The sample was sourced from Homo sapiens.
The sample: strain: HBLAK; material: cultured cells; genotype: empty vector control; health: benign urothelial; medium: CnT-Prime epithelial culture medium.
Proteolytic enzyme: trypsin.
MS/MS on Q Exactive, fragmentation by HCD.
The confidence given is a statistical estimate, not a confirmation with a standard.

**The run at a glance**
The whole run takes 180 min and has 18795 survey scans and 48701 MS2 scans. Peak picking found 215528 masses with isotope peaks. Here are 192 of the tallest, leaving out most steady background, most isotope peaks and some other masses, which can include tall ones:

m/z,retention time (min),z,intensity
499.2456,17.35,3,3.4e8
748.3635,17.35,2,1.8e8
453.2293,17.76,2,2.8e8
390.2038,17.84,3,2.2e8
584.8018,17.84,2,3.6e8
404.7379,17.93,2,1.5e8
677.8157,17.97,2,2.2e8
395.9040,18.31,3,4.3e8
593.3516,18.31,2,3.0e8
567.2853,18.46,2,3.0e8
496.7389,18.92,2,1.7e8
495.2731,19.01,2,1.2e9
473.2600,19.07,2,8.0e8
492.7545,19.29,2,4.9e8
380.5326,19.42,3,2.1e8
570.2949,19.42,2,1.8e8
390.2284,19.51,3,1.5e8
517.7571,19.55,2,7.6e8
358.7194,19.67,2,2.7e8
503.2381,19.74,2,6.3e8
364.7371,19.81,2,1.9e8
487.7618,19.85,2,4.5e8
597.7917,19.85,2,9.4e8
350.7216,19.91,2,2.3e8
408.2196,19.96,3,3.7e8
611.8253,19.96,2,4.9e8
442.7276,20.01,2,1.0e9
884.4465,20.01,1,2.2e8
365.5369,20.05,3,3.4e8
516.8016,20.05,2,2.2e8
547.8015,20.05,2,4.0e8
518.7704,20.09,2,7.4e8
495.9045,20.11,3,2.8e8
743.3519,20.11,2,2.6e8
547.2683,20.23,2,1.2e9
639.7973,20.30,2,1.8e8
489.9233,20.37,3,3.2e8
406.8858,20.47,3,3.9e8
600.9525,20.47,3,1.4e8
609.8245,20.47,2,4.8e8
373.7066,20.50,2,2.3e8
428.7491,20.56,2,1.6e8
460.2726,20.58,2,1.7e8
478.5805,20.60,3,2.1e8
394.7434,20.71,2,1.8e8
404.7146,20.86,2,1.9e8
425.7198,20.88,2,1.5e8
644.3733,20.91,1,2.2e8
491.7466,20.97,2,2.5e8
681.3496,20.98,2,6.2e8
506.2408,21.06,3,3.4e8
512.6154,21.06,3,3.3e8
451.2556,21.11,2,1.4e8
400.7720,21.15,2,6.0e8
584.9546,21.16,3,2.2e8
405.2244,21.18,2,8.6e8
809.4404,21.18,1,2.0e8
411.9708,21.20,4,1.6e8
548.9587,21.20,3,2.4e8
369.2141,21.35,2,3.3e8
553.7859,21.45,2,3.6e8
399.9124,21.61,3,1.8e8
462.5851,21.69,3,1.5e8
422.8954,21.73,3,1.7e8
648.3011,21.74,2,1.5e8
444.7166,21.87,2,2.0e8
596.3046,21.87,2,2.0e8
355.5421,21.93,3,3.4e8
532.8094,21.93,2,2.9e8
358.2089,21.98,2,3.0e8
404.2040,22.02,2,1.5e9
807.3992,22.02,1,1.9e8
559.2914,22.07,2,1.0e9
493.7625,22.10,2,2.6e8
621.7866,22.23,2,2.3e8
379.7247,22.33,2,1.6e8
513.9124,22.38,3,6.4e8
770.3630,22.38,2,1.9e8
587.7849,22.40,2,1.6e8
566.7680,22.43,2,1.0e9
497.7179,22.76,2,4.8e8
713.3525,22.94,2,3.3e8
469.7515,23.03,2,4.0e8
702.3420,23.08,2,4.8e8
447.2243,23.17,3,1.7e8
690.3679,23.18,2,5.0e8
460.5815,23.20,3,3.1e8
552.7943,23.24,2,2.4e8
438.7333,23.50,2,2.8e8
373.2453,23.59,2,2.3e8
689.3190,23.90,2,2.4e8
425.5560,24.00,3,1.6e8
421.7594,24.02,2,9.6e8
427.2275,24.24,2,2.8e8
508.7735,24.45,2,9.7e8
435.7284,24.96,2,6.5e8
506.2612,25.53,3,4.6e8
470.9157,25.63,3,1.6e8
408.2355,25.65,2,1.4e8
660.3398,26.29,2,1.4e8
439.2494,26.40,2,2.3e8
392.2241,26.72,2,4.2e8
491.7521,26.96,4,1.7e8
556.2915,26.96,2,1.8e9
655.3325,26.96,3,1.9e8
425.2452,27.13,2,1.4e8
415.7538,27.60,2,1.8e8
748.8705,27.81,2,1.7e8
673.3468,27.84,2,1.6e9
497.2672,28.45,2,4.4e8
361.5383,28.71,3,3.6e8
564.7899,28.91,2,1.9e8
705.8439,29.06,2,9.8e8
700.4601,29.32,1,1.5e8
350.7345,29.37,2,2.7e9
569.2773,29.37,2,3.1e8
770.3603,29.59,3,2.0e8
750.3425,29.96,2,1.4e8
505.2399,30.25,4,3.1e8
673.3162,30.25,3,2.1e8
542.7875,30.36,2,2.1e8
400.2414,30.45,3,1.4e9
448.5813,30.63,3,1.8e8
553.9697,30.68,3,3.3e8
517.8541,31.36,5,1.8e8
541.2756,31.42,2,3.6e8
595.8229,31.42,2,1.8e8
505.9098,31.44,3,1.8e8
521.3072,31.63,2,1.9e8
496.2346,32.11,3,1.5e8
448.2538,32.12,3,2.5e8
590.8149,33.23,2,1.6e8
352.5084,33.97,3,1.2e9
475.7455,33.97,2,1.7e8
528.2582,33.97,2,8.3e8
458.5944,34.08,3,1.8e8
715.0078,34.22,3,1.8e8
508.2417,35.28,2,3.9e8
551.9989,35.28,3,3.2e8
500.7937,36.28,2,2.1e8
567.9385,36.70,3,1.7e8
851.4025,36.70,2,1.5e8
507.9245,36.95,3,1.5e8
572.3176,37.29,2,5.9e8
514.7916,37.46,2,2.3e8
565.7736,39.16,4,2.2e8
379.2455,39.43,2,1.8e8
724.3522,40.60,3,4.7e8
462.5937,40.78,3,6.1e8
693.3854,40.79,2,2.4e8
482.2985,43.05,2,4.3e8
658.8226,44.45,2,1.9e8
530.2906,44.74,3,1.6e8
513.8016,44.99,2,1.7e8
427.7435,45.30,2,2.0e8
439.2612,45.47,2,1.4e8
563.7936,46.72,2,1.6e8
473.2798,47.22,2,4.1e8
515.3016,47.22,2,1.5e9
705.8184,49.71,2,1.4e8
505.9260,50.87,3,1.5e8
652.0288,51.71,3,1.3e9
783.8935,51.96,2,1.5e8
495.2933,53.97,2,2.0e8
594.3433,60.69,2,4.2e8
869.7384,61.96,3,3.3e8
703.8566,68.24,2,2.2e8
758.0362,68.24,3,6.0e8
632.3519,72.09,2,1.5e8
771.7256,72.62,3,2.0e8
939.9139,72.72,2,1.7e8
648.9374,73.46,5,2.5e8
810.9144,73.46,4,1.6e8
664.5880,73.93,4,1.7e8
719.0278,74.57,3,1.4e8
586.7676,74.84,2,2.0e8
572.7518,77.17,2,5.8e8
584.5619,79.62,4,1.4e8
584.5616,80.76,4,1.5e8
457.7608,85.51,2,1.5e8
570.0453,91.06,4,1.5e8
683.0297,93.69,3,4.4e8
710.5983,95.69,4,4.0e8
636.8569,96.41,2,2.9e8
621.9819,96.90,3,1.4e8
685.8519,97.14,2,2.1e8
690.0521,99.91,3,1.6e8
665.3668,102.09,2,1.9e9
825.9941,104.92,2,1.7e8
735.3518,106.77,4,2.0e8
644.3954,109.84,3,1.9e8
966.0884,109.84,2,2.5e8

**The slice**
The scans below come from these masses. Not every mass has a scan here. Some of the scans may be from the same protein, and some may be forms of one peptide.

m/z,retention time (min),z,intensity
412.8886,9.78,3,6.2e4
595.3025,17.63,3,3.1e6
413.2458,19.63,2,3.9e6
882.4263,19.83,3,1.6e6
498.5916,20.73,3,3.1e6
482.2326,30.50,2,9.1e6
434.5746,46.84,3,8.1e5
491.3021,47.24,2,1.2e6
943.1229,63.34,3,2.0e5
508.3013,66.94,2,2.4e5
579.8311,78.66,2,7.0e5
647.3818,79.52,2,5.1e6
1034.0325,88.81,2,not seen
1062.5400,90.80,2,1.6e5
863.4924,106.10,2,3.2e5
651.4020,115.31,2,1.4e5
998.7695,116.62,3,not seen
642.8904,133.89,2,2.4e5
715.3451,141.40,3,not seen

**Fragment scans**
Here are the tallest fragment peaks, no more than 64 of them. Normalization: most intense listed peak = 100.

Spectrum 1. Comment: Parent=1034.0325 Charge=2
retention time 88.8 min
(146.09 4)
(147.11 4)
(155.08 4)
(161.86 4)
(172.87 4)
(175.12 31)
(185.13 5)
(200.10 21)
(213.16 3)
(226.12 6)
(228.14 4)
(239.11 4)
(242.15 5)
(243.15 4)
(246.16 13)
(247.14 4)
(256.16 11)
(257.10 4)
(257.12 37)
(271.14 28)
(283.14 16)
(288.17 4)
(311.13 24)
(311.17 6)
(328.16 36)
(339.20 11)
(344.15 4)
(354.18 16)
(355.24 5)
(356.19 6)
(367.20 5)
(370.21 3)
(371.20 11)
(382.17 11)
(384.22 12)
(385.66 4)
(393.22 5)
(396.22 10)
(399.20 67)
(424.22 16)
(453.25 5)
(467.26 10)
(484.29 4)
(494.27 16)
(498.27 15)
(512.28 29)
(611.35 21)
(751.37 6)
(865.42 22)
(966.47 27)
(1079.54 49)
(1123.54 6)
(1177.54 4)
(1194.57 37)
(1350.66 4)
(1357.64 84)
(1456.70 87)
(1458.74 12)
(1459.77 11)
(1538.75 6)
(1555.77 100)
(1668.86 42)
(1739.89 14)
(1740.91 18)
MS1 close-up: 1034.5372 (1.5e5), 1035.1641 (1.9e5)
Peptide: GAQAAIVVYDITNQETFAR, very high
Source protein: Ras-related protein Rab-5B (RAB5B, P61020)
Labelled peaks:
(146.09 4) unknown
(147.11 4) unknown
(155.08 4) unknown
(161.86 4) unknown
(172.87 4) unknown
(175.12 31) y1+
(185.13 5) int AI
(200.10 21) int AQ
(213.16 3) int IV
(226.12 6) unknown
(228.14 4) unknown
(239.11 4) b3-H2O+
(242.15 5) unknown
(243.15 4) unknown
(246.16 13) y2+
(247.14 4) unknown
(256.16 11) int AAI
(257.10 4) unknown
(257.12 37) b3+
(271.14 28) int AQA
(283.14 16) unknown
(288.17 4) unknown
(311.13 24) b4-NH3+
(311.17 6) unknown
(328.16 36) b4+
(339.20 11) unknown
(344.15 4) int TNQ
(354.18 16) unknown
(355.24 5) int AAIV
(356.19 6) unknown
(367.20 5) unknown
(370.21 3) unknown
(371.20 11) a5+
(382.17 11) b5-NH3+
(384.22 12) int QAAI
(385.66 4) unknown
(393.22 5) y3+
(396.22 10) unknown
(399.20 67) b5+
(424.22 16) unknown
(453.25 5) unknown
(467.26 10) unknown
(484.29 4) a6+
(494.27 16) y4+
(498.27 15) unknown
(512.28 29) b6+
(611.35 21) b7+
(751.37 6) y6+
(865.42 22) y7+
(966.47 27) y8+
(1079.54 49) y9+
(1123.54 6) unknown
(1177.54 4) y10-NH3+
(1194.57 37) y10+
(1350.66 4) unknown
(1357.64 84) y11+
(1456.70 87) y12+
(1458.74 12) unknown
(1459.77 11) unknown
(1538.75 6) y13-NH3+
(1555.77 100) y13+
(1668.86 42) y14+
(1739.89 14) y15+
(1740.91 18) unknown

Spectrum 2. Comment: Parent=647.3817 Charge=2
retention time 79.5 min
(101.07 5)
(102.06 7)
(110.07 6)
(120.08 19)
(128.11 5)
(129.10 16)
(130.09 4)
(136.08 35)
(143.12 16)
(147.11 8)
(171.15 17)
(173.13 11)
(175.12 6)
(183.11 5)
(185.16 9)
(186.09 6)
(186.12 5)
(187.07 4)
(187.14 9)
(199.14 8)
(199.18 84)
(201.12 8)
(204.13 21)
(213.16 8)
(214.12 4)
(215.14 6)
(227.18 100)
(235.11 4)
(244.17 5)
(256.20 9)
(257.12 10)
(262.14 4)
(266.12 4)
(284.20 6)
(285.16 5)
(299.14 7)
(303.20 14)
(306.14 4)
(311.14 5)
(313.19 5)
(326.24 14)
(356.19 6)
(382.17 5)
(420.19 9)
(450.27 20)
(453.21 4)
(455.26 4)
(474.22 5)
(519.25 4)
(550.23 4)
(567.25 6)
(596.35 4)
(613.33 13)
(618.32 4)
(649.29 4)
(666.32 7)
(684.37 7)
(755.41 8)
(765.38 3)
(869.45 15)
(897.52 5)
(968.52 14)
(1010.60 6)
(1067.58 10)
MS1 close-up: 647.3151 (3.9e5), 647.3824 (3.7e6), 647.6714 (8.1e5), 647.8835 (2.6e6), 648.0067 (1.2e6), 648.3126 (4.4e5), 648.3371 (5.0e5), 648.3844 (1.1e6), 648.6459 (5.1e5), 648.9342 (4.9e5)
Peptide: ILVVNAAYFVGK, very high
Source protein: Serpin B5 (SERPINB5, P36952)
Labelled peaks:
(101.07 5) unknown
(102.06 7) unknown
(110.07 6) unknown
(120.08 19) Imm-F
(128.11 5) unknown
(129.10 16) y1-H2O+
(130.09 4) y1-NH3+
(136.08 35) Imm-Y
(143.12 16) unknown
(147.11 8) y1+
(171.15 17) int VV-CO
(173.13 11) unknown
(175.12 6) unknown
(183.11 5) unknown
(185.16 9) int LV-CO
(186.09 6) int NA
(186.12 5) y2-H2O+
(187.07 4) unknown
(187.14 9) unknown
(199.14 8) int VV
(199.18 84) a2+
(201.12 8) unknown
(204.13 21) y2+
(213.16 8) int LV
(214.12 4) int VN
(215.14 6) unknown
(227.18 100) b2+
(235.11 4) int AY
(244.17 5) unknown
(256.20 9) unknown
(257.12 10) int NAA
(262.14 4) unknown
(266.12 4) unknown
(284.20 6) unknown
(285.16 5) int VNA
(299.14 7) unknown
(303.20 14) y3+
(306.14 4) int AAY
(311.14 5) int YF
(313.19 5) int VVN
(326.24 14) b3+
(356.19 6) unknown
(382.17 5) int AYF
(420.19 9) int NAAY
(450.27 20) y4+
(453.21 4) unknown
(455.26 4) unknown
(474.22 5) unknown
(519.25 4) unknown
(550.23 4) unknown
(567.25 6) unknown
(596.35 4) unknown
(613.33 13) y5+
(618.32 4) unknown
(649.29 4) unknown
(666.32 7) unknown
(684.37 7) y6+
(755.41 8) y7+
(765.38 3) unknown
(869.45 15) y8+
(897.52 5) unknown
(968.52 14) y9+
(1010.60 6) unknown
(1067.58 10) y10+

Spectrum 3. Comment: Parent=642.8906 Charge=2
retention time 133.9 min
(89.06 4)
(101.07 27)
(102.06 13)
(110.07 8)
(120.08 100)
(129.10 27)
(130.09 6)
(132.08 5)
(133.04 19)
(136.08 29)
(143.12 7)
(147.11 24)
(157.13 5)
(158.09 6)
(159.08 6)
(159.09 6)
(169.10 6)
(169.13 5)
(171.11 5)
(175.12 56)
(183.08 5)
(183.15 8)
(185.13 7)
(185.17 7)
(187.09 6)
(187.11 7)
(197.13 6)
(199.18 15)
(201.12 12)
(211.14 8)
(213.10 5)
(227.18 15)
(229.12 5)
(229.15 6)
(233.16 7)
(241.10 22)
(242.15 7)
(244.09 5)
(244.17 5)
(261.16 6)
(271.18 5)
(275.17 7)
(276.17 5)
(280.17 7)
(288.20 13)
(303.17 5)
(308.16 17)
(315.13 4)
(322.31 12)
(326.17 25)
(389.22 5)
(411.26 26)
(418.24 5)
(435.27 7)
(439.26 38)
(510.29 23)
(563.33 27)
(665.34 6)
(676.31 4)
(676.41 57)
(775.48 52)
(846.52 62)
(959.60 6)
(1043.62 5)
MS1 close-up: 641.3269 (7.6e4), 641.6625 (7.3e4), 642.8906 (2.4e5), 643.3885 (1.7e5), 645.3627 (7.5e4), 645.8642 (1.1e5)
Peptide: [Gln->pyro-Glu]-QTLLAVLQFLR, very high
Source protein: Transcription initiation factor TFIID subunit 5 (TAF5, Q15542)
Labelled peaks:
(89.06 4) unknown
(101.07 27) Imm-Q
(102.06 13) unknown
(110.07 8) unknown
(120.08 100) Imm-F
(129.10 27) unknown
(130.09 6) unknown
(132.08 5) unknown
(133.04 19) unknown
(136.08 29) unknown
(143.12 7) int AV-CO
(147.11 24) unknown
(157.13 5) int LA-CO
(158.09 6) y1-NH3+
(159.08 6) unknown
(159.09 6) unknown
(169.10 6) unknown
(169.13 5) unknown
(171.11 5) int AV
(175.12 56) y1+
(183.08 5) unknown
(183.15 8) unknown
(185.13 7) int LA
(185.17 7) unknown
(187.09 6) unknown
(187.11 7) unknown
(197.13 6) unknown
(199.18 15) int LL-CO
(201.12 12) unknown
(211.14 8) unknown
(213.10 5) unknown
(227.18 15) int LL
(229.12 5) unknown
(229.15 6) unknown
(233.16 7) int FL-CO
(241.10 22) unknown
(242.15 7) int LQ
(244.09 5) unknown
(244.17 5) unknown
(261.16 6) int FL
(271.18 5) y2-NH3+
(275.17 7) unknown
(276.17 5) unknown
(280.17 7) unknown
(288.20 13) y2+
(303.17 5) unknown
(308.16 17) b3-H2O+
(315.13 4) unknown
(322.31 12) unknown
(326.17 25) b3+
(389.22 5) int LQF
(411.26 26) a4+
(418.24 5) y3-NH3+
(435.27 7) y3+
(439.26 38) b4+
(510.29 23) b5+
(563.33 27) y4+
(665.34 6) unknown
(676.31 4) unknown
(676.41 57) y5+
(775.48 52) y6+
(846.52 62) y7+
(959.60 6) y8+
(1043.62 5) unknown

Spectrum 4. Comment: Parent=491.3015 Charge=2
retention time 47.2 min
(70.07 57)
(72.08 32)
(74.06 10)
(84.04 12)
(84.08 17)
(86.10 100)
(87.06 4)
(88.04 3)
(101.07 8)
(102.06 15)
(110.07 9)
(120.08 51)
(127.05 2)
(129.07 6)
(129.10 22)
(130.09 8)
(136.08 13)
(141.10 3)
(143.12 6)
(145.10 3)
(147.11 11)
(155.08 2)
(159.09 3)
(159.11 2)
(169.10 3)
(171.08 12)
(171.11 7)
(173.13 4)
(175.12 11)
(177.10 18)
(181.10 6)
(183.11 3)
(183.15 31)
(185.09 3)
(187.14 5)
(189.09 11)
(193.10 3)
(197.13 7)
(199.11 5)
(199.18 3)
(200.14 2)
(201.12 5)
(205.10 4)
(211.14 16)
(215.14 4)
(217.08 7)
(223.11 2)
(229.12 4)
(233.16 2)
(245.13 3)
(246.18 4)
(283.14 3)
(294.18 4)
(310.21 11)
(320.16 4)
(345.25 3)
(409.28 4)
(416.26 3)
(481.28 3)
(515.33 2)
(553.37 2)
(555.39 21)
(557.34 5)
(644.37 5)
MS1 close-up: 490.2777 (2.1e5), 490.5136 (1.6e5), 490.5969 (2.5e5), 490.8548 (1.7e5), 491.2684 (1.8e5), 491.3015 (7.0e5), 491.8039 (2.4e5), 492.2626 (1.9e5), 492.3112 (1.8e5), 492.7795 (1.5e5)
Peptide: TDPIPIVVK, very high
Source protein: G patch domain-containing protein 8 (GPATCH8, Q9UKJ3)
Labelled peaks:
(70.07 57) Imm-P
(72.08 32) Imm-V
(74.06 10) a1+
(84.04 12) unknown
(84.08 17) Imm-K-NH3
(86.10 100) Imm-L/I
(87.06 4) unknown
(88.04 3) Imm-D
(101.07 8) unknown
(102.06 15) unknown
(110.07 9) unknown
(120.08 51) unknown
(127.05 2) unknown
(129.07 6) unknown
(129.10 22) y1-H2O+
(130.09 8) y1-NH3+
(136.08 13) unknown
(141.10 3) unknown
(143.12 6) unknown
(145.10 3) unknown
(147.11 11) y1+
(155.08 2) unknown
(159.09 3) unknown
(159.11 2) unknown
(169.10 3) unknown
(171.08 12) unknown
(171.11 7) unknown
(173.13 4) unknown
(175.12 11) unknown
(177.10 18) unknown
(181.10 6) unknown
(183.11 3) unknown
(183.15 31) int PI-CO
(185.09 3) unknown
(187.14 5) unknown
(189.09 11) a2+
(193.10 3) unknown
(197.13 7) unknown
(199.11 5) unknown
(199.18 3) unknown
(200.14 2) unknown
(201.12 5) unknown
(205.10 4) unknown
(211.14 16) int PI
(215.14 4) unknown
(217.08 7) b2+
(223.11 2) unknown
(229.12 4) unknown
(233.16 2) unknown
(245.13 3) unknown
(246.18 4) y2+
(283.14 3) unknown
(294.18 4) unknown
(310.21 11) int PIV
(320.16 4) unknown
(345.25 3) y3+
(409.28 4) int PIVV
(416.26 3) unknown
(481.28 3) unknown
(515.33 2) unknown
(553.37 2) unknown
(555.39 21) y5+
(557.34 5) unknown
(644.37 5) unknown

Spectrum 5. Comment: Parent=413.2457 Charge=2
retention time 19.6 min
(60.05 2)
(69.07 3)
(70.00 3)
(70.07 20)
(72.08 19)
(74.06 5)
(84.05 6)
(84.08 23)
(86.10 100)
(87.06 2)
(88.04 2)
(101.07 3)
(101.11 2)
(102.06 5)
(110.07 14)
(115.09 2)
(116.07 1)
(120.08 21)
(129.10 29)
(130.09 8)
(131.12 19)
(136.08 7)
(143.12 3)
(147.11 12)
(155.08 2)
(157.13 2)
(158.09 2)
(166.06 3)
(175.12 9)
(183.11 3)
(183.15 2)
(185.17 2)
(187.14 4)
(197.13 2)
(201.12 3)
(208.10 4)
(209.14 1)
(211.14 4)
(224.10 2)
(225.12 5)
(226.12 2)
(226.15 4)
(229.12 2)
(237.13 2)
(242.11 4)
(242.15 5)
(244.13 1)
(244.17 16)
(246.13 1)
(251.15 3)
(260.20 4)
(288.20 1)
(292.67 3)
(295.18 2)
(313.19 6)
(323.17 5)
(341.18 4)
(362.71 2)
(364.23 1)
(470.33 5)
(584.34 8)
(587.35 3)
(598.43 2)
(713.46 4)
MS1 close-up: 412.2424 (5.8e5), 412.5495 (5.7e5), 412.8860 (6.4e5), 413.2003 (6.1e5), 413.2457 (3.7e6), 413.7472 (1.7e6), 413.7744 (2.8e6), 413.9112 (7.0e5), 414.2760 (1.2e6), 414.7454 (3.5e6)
Peptide: LQPGSVPK, high
Source protein: Calponin-2 (CNN2, Q99439)
Labelled peaks:
(60.05 2) Imm-S
(69.07 3) unknown
(70.00 3) unknown
(70.07 20) Imm-P
(72.08 19) Imm-V
(74.06 5) unknown
(84.05 6) Imm-Q-NH3
(84.08 23) Imm-K-NH3
(86.10 100) Imm-L/I
(87.06 2) unknown
(88.04 2) unknown
(101.07 3) Imm-Q
(101.11 2) Imm-K
(102.06 5) unknown
(110.07 14) unknown
(115.09 2) unknown
(116.07 1) unknown
(120.08 21) unknown
(129.10 29) y1-H2O+
(130.09 8) y1-NH3+
(131.12 19) unknown
(136.08 7) unknown
(143.12 3) unknown
(147.11 12) y1+
(155.08 2) int PG
(157.13 2) unknown
(158.09 2) unknown
(166.06 3) unknown
(175.12 9) unknown
(183.11 3) unknown
(183.15 2) unknown
(185.17 2) unknown
(187.14 4) unknown
(197.13 2) int VP
(201.12 3) unknown
(208.10 4) unknown
(209.14 1) unknown
(211.14 4) unknown
(224.10 2) int PGS-H2O
(225.12 5) b2-NH3+
(226.12 2) int QP
(226.15 4) y2-H2O+
(229.12 2) unknown
(237.13 2) unknown
(242.11 4) int PGS
(242.15 5) b2+
(244.13 1) int GSV
(244.17 16) y2+
(246.13 1) unknown
(251.15 3) unknown
(260.20 4) unknown
(288.20 1) unknown
(292.67 3) y6++
(295.18 2) unknown
(313.19 6) unknown
(323.17 5) unknown
(341.18 4) int PGSV
(362.71 2) unknown
(364.23 1) unknown
(470.33 5) unknown
(584.34 8) y6+
(587.35 3) unknown
(598.43 2) unknown
(713.46 4) unknown

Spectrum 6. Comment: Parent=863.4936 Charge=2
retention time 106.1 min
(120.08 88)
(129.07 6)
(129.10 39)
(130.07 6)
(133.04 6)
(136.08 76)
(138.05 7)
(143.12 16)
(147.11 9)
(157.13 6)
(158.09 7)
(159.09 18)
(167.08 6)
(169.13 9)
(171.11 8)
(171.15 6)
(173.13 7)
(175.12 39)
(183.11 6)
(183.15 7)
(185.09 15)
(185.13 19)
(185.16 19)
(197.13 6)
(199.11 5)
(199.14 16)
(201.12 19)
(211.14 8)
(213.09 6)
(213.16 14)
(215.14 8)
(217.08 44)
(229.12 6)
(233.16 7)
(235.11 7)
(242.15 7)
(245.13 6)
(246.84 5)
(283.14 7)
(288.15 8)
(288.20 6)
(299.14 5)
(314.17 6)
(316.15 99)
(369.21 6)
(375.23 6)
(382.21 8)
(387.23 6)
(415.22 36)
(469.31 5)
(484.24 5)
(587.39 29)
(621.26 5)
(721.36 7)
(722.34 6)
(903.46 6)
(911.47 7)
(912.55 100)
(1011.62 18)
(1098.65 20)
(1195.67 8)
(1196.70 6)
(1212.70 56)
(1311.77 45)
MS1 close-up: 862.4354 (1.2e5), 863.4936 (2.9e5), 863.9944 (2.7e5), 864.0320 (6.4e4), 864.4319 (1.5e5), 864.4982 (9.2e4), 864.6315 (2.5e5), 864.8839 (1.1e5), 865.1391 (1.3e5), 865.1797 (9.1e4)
Peptide: TDVVVNSVPLDLVLSR, very high
Source protein: Protein mono-ADP-ribosyltransferase PARP14 (PARP14, Q460N5)
Labelled peaks:
(120.08 88) unknown
(129.07 6) unknown
(129.10 39) unknown
(130.07 6) unknown
(133.04 6) unknown
(136.08 76) unknown
(138.05 7) unknown
(143.12 16) unknown
(147.11 9) unknown
(157.13 6) unknown
(158.09 7) y1-NH3+
(159.09 18) unknown
(167.08 6) unknown
(169.13 9) int VP-CO
(171.11 8) unknown
(171.15 6) int VV-CO
(173.13 7) int LS-CO
(175.12 39) y1+
(183.11 6) int LS-H2O
(183.15 7) int PL-CO
(185.09 15) unknown
(185.13 19) unknown
(185.16 19) int LV-CO
(197.13 6) int VP
(199.11 5) unknown
(199.14 16) int VV
(201.12 19) int LS
(211.14 8) int PL
(213.09 6) unknown
(213.16 14) int LV
(215.14 8) unknown
(217.08 44) b2+
(229.12 6) int LD
(233.16 7) unknown
(235.11 7) unknown
(242.15 7) unknown
(245.13 6) y2-NH3+
(246.84 5) unknown
(283.14 7) unknown
(288.15 8) a3+
(288.20 6) unknown
(299.14 5) unknown
(314.17 6) int DVV
(316.15 99) b3+
(369.21 6) unknown
(375.23 6) y3+
(382.21 8) unknown
(387.23 6) a4+
(415.22 36) b4+
(469.31 5) unknown
(484.24 5) unknown
(587.39 29) y5+
(621.26 5) unknown
(721.36 7) unknown
(722.34 6) unknown
(903.46 6) unknown
(911.47 7) b9+
(912.55 100) y8+
(1011.62 18) y9+
(1098.65 20) y10+
(1195.67 8) y11-NH3+
(1196.70 6) unknown
(1212.70 56) y11+
(1311.77 45) y12+

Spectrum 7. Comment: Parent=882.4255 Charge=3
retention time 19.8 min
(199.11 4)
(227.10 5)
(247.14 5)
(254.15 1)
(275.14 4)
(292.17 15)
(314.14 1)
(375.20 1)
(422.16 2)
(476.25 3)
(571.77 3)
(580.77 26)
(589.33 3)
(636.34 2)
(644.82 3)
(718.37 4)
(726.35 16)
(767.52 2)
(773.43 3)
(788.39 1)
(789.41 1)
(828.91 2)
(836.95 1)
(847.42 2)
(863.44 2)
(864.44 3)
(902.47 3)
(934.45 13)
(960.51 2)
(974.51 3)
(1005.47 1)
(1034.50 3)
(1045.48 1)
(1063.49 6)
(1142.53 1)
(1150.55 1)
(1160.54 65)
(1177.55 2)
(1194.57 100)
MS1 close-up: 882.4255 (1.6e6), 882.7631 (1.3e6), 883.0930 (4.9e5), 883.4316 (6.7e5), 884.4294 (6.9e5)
Peptide: HDGSHEGTVYFKC[Carbamidomethyl]RHPTGGSFIR, very low
Labelled peaks:
(199.11 4) unknown
(227.10 5) unknown
(247.14 5) unknown
(254.15 1) unknown
(275.14 4) unknown
(292.17 15) unknown
(314.14 1) unknown
(375.20 1) unknown
(422.16 2) unknown
(476.25 3) unknown
(571.77 3) unknown
(580.77 26) unknown
(589.33 3) unknown
(636.34 2) y6+
(644.82 3) unknown
(718.37 4) unknown
(726.35 16) unknown
(767.52 2) unknown
(773.43 3) unknown
(788.39 1) unknown
(789.41 1) unknown
(828.91 2) unknown
(836.95 1) unknown
(847.42 2) unknown
(863.44 2) y14++
(864.44 3) unknown
(902.47 3) unknown
(934.45 13) unknown
(960.51 2) unknown
(974.51 3) unknown
(1005.47 1) b17++
(1034.50 3) unknown
(1045.48 1) unknown
(1063.49 6) unknown
(1142.53 1) unknown
(1150.55 1) unknown
(1160.54 65) unknown
(1177.55 2) unknown
(1194.57 100) unknown

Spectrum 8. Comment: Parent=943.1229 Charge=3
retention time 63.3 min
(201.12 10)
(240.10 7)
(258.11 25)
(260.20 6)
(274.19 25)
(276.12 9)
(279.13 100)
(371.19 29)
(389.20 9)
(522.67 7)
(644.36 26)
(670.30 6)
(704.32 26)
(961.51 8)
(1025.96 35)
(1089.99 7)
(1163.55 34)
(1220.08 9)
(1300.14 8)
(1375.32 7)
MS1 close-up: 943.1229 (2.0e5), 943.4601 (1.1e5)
Peptide: TSSIIFKC[Carbamidomethyl]DEDEDIGRPQVFSEVR, high
Source protein: Cation-independent mannose-6-phosphate receptor (IGF2R, P11717)
Labelled peaks:
(201.12 10) int SI
(240.10 7) unknown
(258.11 25) b3-H2O+
(260.20 6) unknown
(274.19 25) y2+
(276.12 9) b3+
(279.13 100) unknown
(371.19 29) b4-H2O+
(389.20 9) b4+
(522.67 7) unknown
(644.36 26) y11++
(670.30 6) unknown
(704.32 26) unknown
(961.51 8) y8+
(1025.96 35) y17++
(1089.99 7) y18++
(1163.55 34) y19++
(1220.08 9) y20++
(1300.14 8) unknown
(1375.32 7) unknown

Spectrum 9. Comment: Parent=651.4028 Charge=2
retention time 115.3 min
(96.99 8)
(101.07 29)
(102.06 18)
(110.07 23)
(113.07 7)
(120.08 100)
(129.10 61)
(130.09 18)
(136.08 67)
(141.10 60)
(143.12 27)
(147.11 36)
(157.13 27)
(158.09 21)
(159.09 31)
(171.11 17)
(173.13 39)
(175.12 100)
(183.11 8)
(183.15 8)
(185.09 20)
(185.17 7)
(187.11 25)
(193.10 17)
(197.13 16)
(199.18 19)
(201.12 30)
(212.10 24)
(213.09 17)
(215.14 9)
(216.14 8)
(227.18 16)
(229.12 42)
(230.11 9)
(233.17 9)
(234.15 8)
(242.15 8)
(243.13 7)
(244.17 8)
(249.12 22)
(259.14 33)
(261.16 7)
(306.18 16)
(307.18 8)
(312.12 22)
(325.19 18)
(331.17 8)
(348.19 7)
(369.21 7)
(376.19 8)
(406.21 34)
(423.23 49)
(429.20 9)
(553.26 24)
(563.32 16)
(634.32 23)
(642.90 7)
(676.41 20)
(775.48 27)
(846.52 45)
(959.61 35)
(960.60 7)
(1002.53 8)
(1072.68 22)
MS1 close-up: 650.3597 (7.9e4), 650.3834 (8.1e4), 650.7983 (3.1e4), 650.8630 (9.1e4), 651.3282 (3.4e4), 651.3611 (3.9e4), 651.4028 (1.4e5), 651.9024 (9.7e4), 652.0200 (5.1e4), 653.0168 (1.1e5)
Against scan 3, the neutral mass is about 17.02 Da heavier. Shared peaks include that scan's y1+, y4+, y5+, y6+, y7+ and y8+.
Peptide: QTLLAVLQFLR, very high
Source protein: Transcription initiation factor TFIID subunit 5 (TAF5, Q15542)
Labelled peaks:
(96.99 8) unknown
(101.07 29) a1+
(102.06 18) unknown
(110.07 23) unknown
(113.07 7) unknown
(120.08 100) Imm-F
(129.10 61) unknown
(130.09 18) unknown
(136.08 67) unknown
(141.10 60) unknown
(143.12 27) unknown
(147.11 36) unknown
(157.13 27) unknown
(158.09 21) y1-NH3+
(159.09 31) unknown
(171.11 17) unknown
(173.13 39) unknown
(175.12 100) y1+
(183.11 8) unknown
(183.15 8) unknown
(185.09 20) unknown
(185.17 7) unknown
(187.11 25) unknown
(193.10 17) unknown
(197.13 16) unknown
(199.18 19) unknown
(201.12 30) unknown
(212.10 24) b2-H2O+
(213.09 17) b2-NH3+
(215.14 9) unknown
(216.14 8) unknown
(227.18 16) unknown
(229.12 42) unknown
(230.11 9) b2+
(233.17 9) unknown
(234.15 8) unknown
(242.15 8) unknown
(243.13 7) unknown
(244.17 8) unknown
(249.12 22) unknown
(259.14 33) unknown
(261.16 7) unknown
(306.18 16) unknown
(307.18 8) unknown
(312.12 22) unknown
(325.19 18) b3-H2O+
(331.17 8) unknown
(348.19 7) unknown
(369.21 7) unknown
(376.19 8) unknown
(406.21 34) unknown
(423.23 49) unknown
(429.20 9) unknown
(553.26 24) unknown
(563.32 16) y4+
(634.32 23) unknown
(642.90 7) precursor-NH3++
(676.41 20) y5+
(775.48 27) y6+
(846.52 45) y7+
(959.61 35) y8+
(960.60 7) unknown
(1002.53 8) unknown
(1072.68 22) y9+

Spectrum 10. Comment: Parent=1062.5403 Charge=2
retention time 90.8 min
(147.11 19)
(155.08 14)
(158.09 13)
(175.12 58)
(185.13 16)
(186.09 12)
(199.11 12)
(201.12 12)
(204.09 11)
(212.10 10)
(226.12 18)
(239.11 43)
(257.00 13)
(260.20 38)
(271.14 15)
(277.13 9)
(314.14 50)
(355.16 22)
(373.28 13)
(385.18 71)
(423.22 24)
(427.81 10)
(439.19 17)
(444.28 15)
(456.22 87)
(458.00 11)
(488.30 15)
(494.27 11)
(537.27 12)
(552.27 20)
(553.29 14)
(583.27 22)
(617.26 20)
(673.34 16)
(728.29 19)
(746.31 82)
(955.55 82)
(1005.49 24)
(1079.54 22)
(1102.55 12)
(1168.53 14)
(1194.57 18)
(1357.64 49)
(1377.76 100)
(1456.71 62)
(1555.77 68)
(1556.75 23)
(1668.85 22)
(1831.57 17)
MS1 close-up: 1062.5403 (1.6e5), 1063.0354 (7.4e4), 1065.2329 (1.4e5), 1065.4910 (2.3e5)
Relative to scan 1, this peptide measures about 57.02 Da heavier. The peaks in common include that scan's y1+, y4+, y9+, y10+, y11+, y12+, y13+ and y14+. Moved by the same mass: scan 1's b3+ to 314.14, b4+ to 385.18, b5+ to 456.22.
Peptide: [Carbamidomethyl]-GAQAAIVVYDITNQETFAR, low
Source protein: Ras-related protein Rab-5B (RAB5B, P61020), if the peptide is right
Labelled peaks:
(147.11 19) unknown
(155.08 14) unknown
(158.09 13) a2+
(175.12 58) y1+
(185.13 16) int AI
(186.09 12) b2+
(199.11 12) unknown
(201.12 12) unknown
(204.09 11) unknown
(212.10 10) unknown
(226.12 18) unknown
(239.11 43) unknown
(257.00 13) unknown
(260.20 38) unknown
(271.14 15) int AQA
(277.13 9) unknown
(314.14 50) b3+
(355.16 22) unknown
(373.28 13) unknown
(385.18 71) b4+
(423.22 24) unknown
(427.81 10) unknown
(439.19 17) b5-NH3+
(444.28 15) unknown
(456.22 87) b5+
(458.00 11) unknown
(488.30 15) unknown
(494.27 11) y4+
(537.27 12) unknown
(552.27 20) b6-NH3+
(553.29 14) unknown
(583.27 22) unknown
(617.26 20) unknown
(673.34 16) unknown
(728.29 19) unknown
(746.31 82) unknown
(955.55 82) unknown
(1005.49 24) unknown
(1079.54 22) y9+
(1102.55 12) unknown
(1168.53 14) unknown
(1194.57 18) y10+
(1357.64 49) y11+
(1377.76 100) unknown
(1456.71 62) y12+
(1555.77 68) y13+
(1556.75 23) unknown
(1668.85 22) y14+
(1831.57 17) unknown

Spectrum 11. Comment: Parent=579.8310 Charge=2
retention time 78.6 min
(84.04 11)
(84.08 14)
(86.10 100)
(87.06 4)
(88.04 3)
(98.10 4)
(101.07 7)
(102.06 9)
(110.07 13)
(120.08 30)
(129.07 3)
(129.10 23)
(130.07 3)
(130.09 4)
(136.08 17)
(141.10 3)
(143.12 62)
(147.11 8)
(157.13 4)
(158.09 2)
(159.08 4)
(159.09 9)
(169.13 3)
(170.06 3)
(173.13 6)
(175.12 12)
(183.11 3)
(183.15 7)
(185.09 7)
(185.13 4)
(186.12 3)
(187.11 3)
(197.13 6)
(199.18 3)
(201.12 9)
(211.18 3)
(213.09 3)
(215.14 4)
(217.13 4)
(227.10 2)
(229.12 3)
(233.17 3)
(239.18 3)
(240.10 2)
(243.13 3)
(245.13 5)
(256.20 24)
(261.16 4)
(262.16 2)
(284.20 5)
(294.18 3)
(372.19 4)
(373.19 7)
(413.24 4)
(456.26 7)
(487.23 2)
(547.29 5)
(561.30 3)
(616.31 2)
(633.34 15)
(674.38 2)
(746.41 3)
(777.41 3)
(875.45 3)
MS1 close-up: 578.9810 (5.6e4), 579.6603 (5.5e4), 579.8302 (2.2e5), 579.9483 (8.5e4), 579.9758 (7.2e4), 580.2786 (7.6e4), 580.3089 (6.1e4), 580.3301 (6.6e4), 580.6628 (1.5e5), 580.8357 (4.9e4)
Peptide: [Carbamidomethyl]-IIELPFQNK, moderate
Source protein: Serpin B5 (SERPINB5, P36952), if the peptide is right
Labelled peaks:
(84.04 11) Imm-E-H2O
(84.08 14) Imm-K-NH3
(86.10 100) Imm-L/I
(87.06 4) Imm-N
(88.04 3) unknown
(98.10 4) unknown
(101.07 7) Imm-Q
(102.06 9) Imm-E
(110.07 13) unknown
(120.08 30) Imm-F
(129.07 3) unknown
(129.10 23) y1-H2O+
(130.07 3) unknown
(130.09 4) y1-NH3+
(136.08 17) unknown
(141.10 3) unknown
(143.12 62) a1+
(147.11 8) y1+
(157.13 4) unknown
(158.09 2) unknown
(159.08 4) unknown
(159.09 9) unknown
(169.13 3) unknown
(170.06 3) unknown
(173.13 6) unknown
(175.12 12) unknown
(183.11 3) unknown
(183.15 7) unknown
(185.09 7) unknown
(185.13 4) unknown
(186.12 3) unknown
(187.11 3) unknown
(197.13 6) unknown
(199.18 3) unknown
(201.12 9) unknown
(211.18 3) unknown
(213.09 3) unknown
(215.14 4) int IE-CO
(217.13 4) int PF-CO
(227.10 2) unknown
(229.12 3) unknown
(233.17 3) unknown
(239.18 3) unknown
(240.10 2) unknown
(243.13 3) int IE
(245.13 5) int PF
(256.20 24) a2+
(261.16 4) y2+
(262.16 2) unknown
(284.20 5) b2+
(294.18 3) unknown
(372.19 4) y3-NH3+
(373.19 7) int PFQ
(413.24 4) b3+
(456.26 7) unknown
(487.23 2) int PFQN
(547.29 5) unknown
(561.30 3) unknown
(616.31 2) y5-NH3+
(633.34 15) y5+
(674.38 2) unknown
(746.41 3) y6+
(777.41 3) unknown
(875.45 3) y7+

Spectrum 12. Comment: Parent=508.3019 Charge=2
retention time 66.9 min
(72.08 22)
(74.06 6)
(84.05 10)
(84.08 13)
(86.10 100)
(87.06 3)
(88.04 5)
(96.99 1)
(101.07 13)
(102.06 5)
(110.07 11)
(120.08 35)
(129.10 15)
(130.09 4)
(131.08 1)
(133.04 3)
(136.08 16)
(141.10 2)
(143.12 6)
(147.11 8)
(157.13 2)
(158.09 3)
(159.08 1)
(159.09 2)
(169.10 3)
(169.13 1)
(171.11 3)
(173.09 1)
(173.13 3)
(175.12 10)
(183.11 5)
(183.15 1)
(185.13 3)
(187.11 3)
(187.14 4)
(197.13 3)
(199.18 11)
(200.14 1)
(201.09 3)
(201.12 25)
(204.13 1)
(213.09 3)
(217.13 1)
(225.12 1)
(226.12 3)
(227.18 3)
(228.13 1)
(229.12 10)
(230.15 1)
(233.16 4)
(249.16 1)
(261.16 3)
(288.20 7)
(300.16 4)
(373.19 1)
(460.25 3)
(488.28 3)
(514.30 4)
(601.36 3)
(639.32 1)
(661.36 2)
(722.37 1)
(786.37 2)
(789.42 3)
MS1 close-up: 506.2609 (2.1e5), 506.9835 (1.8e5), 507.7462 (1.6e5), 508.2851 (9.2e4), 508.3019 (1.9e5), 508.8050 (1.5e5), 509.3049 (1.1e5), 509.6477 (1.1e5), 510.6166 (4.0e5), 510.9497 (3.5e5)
Peptide: LLQFPELR, very high
Source protein: E1A-binding protein p400 (EP400, Q96L91)
Labelled peaks:
(72.08 22) unknown
(74.06 6) unknown
(84.05 10) Imm-E-H2O
(84.08 13) unknown
(86.10 100) Imm-L/I
(87.06 3) unknown
(88.04 5) unknown
(96.99 1) unknown
(101.07 13) Imm-Q
(102.06 5) Imm-E
(110.07 11) unknown
(120.08 35) Imm-F
(129.10 15) unknown
(130.09 4) unknown
(131.08 1) unknown
(133.04 3) unknown
(136.08 16) unknown
(141.10 2) unknown
(143.12 6) unknown
(147.11 8) unknown
(157.13 2) unknown
(158.09 3) y1-NH3+
(159.08 1) unknown
(159.09 2) unknown
(169.10 3) unknown
(169.13 1) unknown
(171.11 3) unknown
(173.09 1) unknown
(173.13 3) unknown
(175.12 10) y1+
(183.11 5) unknown
(183.15 1) unknown
(185.13 3) unknown
(187.11 3) unknown
(187.14 4) unknown
(197.13 3) unknown
(199.18 11) a2+
(200.14 1) unknown
(201.09 3) unknown
(201.12 25) unknown
(204.13 1) unknown
(213.09 3) unknown
(217.13 1) unknown
(225.12 1) unknown
(226.12 3) unknown
(227.18 3) b2+
(228.13 1) unknown
(229.12 10) unknown
(230.15 1) unknown
(233.16 4) unknown
(249.16 1) unknown
(261.16 3) unknown
(288.20 7) y2+
(300.16 4) unknown
(373.19 1) int QFP
(460.25 3) unknown
(488.28 3) unknown
(514.30 4) y4+
(601.36 3) unknown
(639.32 1) unknown
(661.36 2) y5+
(722.37 1) unknown
(786.37 2) unknown
(789.42 3) y6+

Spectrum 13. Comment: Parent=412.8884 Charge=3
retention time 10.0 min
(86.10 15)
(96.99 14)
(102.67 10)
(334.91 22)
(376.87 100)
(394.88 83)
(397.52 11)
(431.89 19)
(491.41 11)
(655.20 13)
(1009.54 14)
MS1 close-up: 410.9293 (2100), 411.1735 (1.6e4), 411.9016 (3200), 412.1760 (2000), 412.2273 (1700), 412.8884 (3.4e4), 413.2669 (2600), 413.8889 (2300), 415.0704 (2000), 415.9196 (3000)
Peptide: EPM[Oxidation]NLNFKVK at M+1, very low
Source protein: Zinc finger protein 827 (ZNF827, Q17R98), if the peptide is right
Labelled peaks:
(86.10 15) Imm-L/I
(96.99 14) unknown
(102.67 10) unknown
(334.91 22) unknown
(376.87 100) unknown
(394.88 83) unknown
(397.52 11) unknown
(431.89 19) unknown
(491.41 11) unknown
(655.20 13) unknown
(1009.54 14) y8+

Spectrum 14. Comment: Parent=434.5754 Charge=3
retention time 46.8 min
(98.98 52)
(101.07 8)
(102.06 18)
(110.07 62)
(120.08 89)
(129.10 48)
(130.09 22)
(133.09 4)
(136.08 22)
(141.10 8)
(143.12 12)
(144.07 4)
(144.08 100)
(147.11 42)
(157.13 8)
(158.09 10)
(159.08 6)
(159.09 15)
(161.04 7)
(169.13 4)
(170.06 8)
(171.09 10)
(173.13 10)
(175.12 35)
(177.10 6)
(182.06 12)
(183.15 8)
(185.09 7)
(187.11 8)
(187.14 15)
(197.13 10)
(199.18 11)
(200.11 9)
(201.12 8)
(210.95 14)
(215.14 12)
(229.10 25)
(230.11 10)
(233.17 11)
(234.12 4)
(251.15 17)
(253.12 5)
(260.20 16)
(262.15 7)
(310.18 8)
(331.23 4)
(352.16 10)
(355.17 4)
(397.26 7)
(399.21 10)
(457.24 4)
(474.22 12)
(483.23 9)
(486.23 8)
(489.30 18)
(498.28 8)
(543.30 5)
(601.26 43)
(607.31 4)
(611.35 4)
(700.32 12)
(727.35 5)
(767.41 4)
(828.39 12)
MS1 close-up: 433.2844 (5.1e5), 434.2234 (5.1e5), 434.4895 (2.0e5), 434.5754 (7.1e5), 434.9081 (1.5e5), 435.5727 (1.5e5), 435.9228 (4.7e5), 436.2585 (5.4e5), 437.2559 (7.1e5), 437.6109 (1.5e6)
Peptide: DRDVDVLSAALK, very high
Source protein: Mitochondrial potassium channel (CCDC51, Q96ER9)
Labelled peaks:
(98.98 52) unknown
(101.07 8) unknown
(102.06 18) unknown
(110.07 62) unknown
(120.08 89) unknown
(129.10 48) y1-H2O+
(130.09 22) y1-NH3+
(133.09 4) unknown
(136.08 22) unknown
(141.10 8) unknown
(143.12 12) unknown
(144.07 4) unknown
(144.08 100) unknown
(147.11 42) y1+
(157.13 8) unknown
(158.09 10) unknown
(159.08 6) unknown
(159.09 15) unknown
(161.04 7) unknown
(169.13 4) unknown
(170.06 8) unknown
(171.09 10) unknown
(173.13 10) unknown
(175.12 35) unknown
(177.10 6) unknown
(182.06 12) unknown
(183.15 8) unknown
(185.09 7) unknown
(187.11 8) unknown
(187.14 15) unknown
(197.13 10) unknown
(199.18 11) unknown
(200.11 9) unknown
(201.12 8) unknown
(210.95 14) unknown
(215.14 12) unknown
(229.10 25) unknown
(230.11 10) unknown
(233.17 11) unknown
(234.12 4) unknown
(251.15 17) unknown
(253.12 5) unknown
(260.20 16) y2+
(262.15 7) unknown
(310.18 8) unknown
(331.23 4) y3+
(352.16 10) unknown
(355.17 4) unknown
(397.26 7) unknown
(399.21 10) unknown
(457.24 4) unknown
(474.22 12) unknown
(483.23 9) unknown
(486.23 8) b4+
(489.30 18) y5+
(498.28 8) unknown
(543.30 5) unknown
(601.26 43) b5+
(607.31 4) unknown
(611.35 4) unknown
(700.32 12) b6+
(727.35 5) unknown
(767.41 4) unknown
(828.39 12) unknown

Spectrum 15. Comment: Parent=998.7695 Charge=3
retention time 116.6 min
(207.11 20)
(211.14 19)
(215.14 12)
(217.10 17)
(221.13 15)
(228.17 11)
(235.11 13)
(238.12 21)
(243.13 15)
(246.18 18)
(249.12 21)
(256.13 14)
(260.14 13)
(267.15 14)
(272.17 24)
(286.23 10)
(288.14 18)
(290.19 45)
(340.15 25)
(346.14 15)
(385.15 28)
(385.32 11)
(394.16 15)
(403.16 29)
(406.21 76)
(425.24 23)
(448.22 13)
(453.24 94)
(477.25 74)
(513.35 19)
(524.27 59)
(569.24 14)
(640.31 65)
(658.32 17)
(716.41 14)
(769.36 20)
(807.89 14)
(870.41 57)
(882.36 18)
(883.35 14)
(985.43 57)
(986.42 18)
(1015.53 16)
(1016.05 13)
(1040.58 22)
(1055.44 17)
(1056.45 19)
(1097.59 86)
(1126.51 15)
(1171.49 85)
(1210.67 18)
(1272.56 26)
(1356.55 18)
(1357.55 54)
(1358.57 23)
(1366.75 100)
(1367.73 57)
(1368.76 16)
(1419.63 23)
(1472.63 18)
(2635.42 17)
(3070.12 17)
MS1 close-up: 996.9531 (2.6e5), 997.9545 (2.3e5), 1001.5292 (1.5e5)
Peptide: GTPVFTGEVDC[Carbamidomethyl]TYFFTWDTEYAC[Carbamidomethyl]VK at M+1, high
Source protein: Cation-independent mannose-6-phosphate receptor (IGF2R, P11717)
Labelled peaks:
(207.11 20) unknown
(211.14 19) unknown
(215.14 12) unknown
(217.10 17) unknown
(221.13 15) unknown
(228.17 11) y2-H2O+
(235.11 13) unknown
(238.12 21) b3-H2O+
(243.13 15) unknown
(246.18 18) y2+
(249.12 21) unknown
(256.13 14) b3+
(260.14 13) unknown
(267.15 14) unknown
(272.17 24) unknown
(286.23 10) unknown
(288.14 18) unknown
(290.19 45) unknown
(340.15 25) unknown
(346.14 15) unknown
(385.15 28) int TWD-H2O
(385.32 11) unknown
(394.16 15) int TEY
(403.16 29) int TWD
(406.21 76) y3+
(425.24 23) unknown
(448.22 13) unknown
(453.24 94) unknown
(477.25 74) y4+
(513.35 19) unknown
(524.27 59) unknown
(569.24 14) unknown
(640.31 65) y5+
(658.32 17) unknown
(716.41 14) unknown
(769.36 20) y6+
(807.89 14) unknown
(870.41 57) y7+
(882.36 18) unknown
(883.35 14) unknown
(985.43 57) y8+
(986.42 18) unknown
(1015.53 16) unknown
(1016.05 13) unknown
(1040.58 22) unknown
(1055.44 17) unknown
(1056.45 19) unknown
(1097.59 86) unknown
(1126.51 15) unknown
(1171.49 85) y9+
(1210.67 18) unknown
(1272.56 26) y10+
(1356.55 18) unknown
(1357.55 54) unknown
(1358.57 23) unknown
(1366.75 100) unknown
(1367.73 57) unknown
(1368.76 16) unknown
(1419.63 23) y11+
(1472.63 18) unknown
(2635.42 17) unknown
(3070.12 17) unknown

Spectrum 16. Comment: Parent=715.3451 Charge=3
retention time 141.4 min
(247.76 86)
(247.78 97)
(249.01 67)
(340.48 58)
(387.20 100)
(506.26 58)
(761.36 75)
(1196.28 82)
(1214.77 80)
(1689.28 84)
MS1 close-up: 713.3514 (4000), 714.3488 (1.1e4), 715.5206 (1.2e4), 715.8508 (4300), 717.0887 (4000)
Peptide: no confident match

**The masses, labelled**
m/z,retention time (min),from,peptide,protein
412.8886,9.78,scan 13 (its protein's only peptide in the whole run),EPM[Oxidation]NLNFKVK at M+1 (only a guess),"ZNF827, if the peptide is right (rests on one peptide)"
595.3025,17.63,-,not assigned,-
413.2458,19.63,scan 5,LQPGSVPK,CNN2
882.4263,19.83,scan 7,HDGSHEGTVYFKC[Carbamidomethyl]RHPTGGSFIR (only a guess),-
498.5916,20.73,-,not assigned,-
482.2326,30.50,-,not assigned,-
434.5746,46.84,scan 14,DRDVDVLSAALK,CCDC51
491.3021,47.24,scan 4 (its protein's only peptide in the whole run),TDPIPIVVK,GPATCH8 (rests on one peptide)
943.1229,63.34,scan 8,TSSIIFKC[Carbamidomethyl]DEDEDIGRPQVFSEVR,IGF2R
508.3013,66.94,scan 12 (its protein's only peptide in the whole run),LLQFPELR,EP400 (rests on one peptide)
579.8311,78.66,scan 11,[Carbamidomethyl]-IIELPFQNK (uncertain),"SERPINB5, if the peptide is right"
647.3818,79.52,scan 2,ILVVNAAYFVGK,SERPINB5
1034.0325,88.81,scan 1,GAQAAIVVYDITNQETFAR,RAB5B
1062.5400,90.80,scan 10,[Carbamidomethyl]-GAQAAIVVYDITNQETFAR (uncertain),"RAB5B, if the peptide is right"
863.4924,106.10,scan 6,TDVVVNSVPLDLVLSR,PARP14
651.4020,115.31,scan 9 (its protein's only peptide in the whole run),QTLLAVLQFLR,TAF5 (rests on one peptide)
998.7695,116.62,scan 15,GTPVFTGEVDC[Carbamidomethyl]TYFFTWDTEYAC[Carbamidomethyl]VK at M+1,IGF2R
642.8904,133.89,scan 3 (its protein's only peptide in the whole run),[Gln->pyro-Glu]-QTLLAVLQFLR,TAF5 (rests on one peptide)
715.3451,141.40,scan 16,not assigned,-

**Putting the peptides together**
- Scans 8 and 15: 2 peptides of Cation-independent mannose-6-phosphate receptor (IGF2R, P11717). These scans cover residues 444-468 and 1950-1973 of its 2491 residues.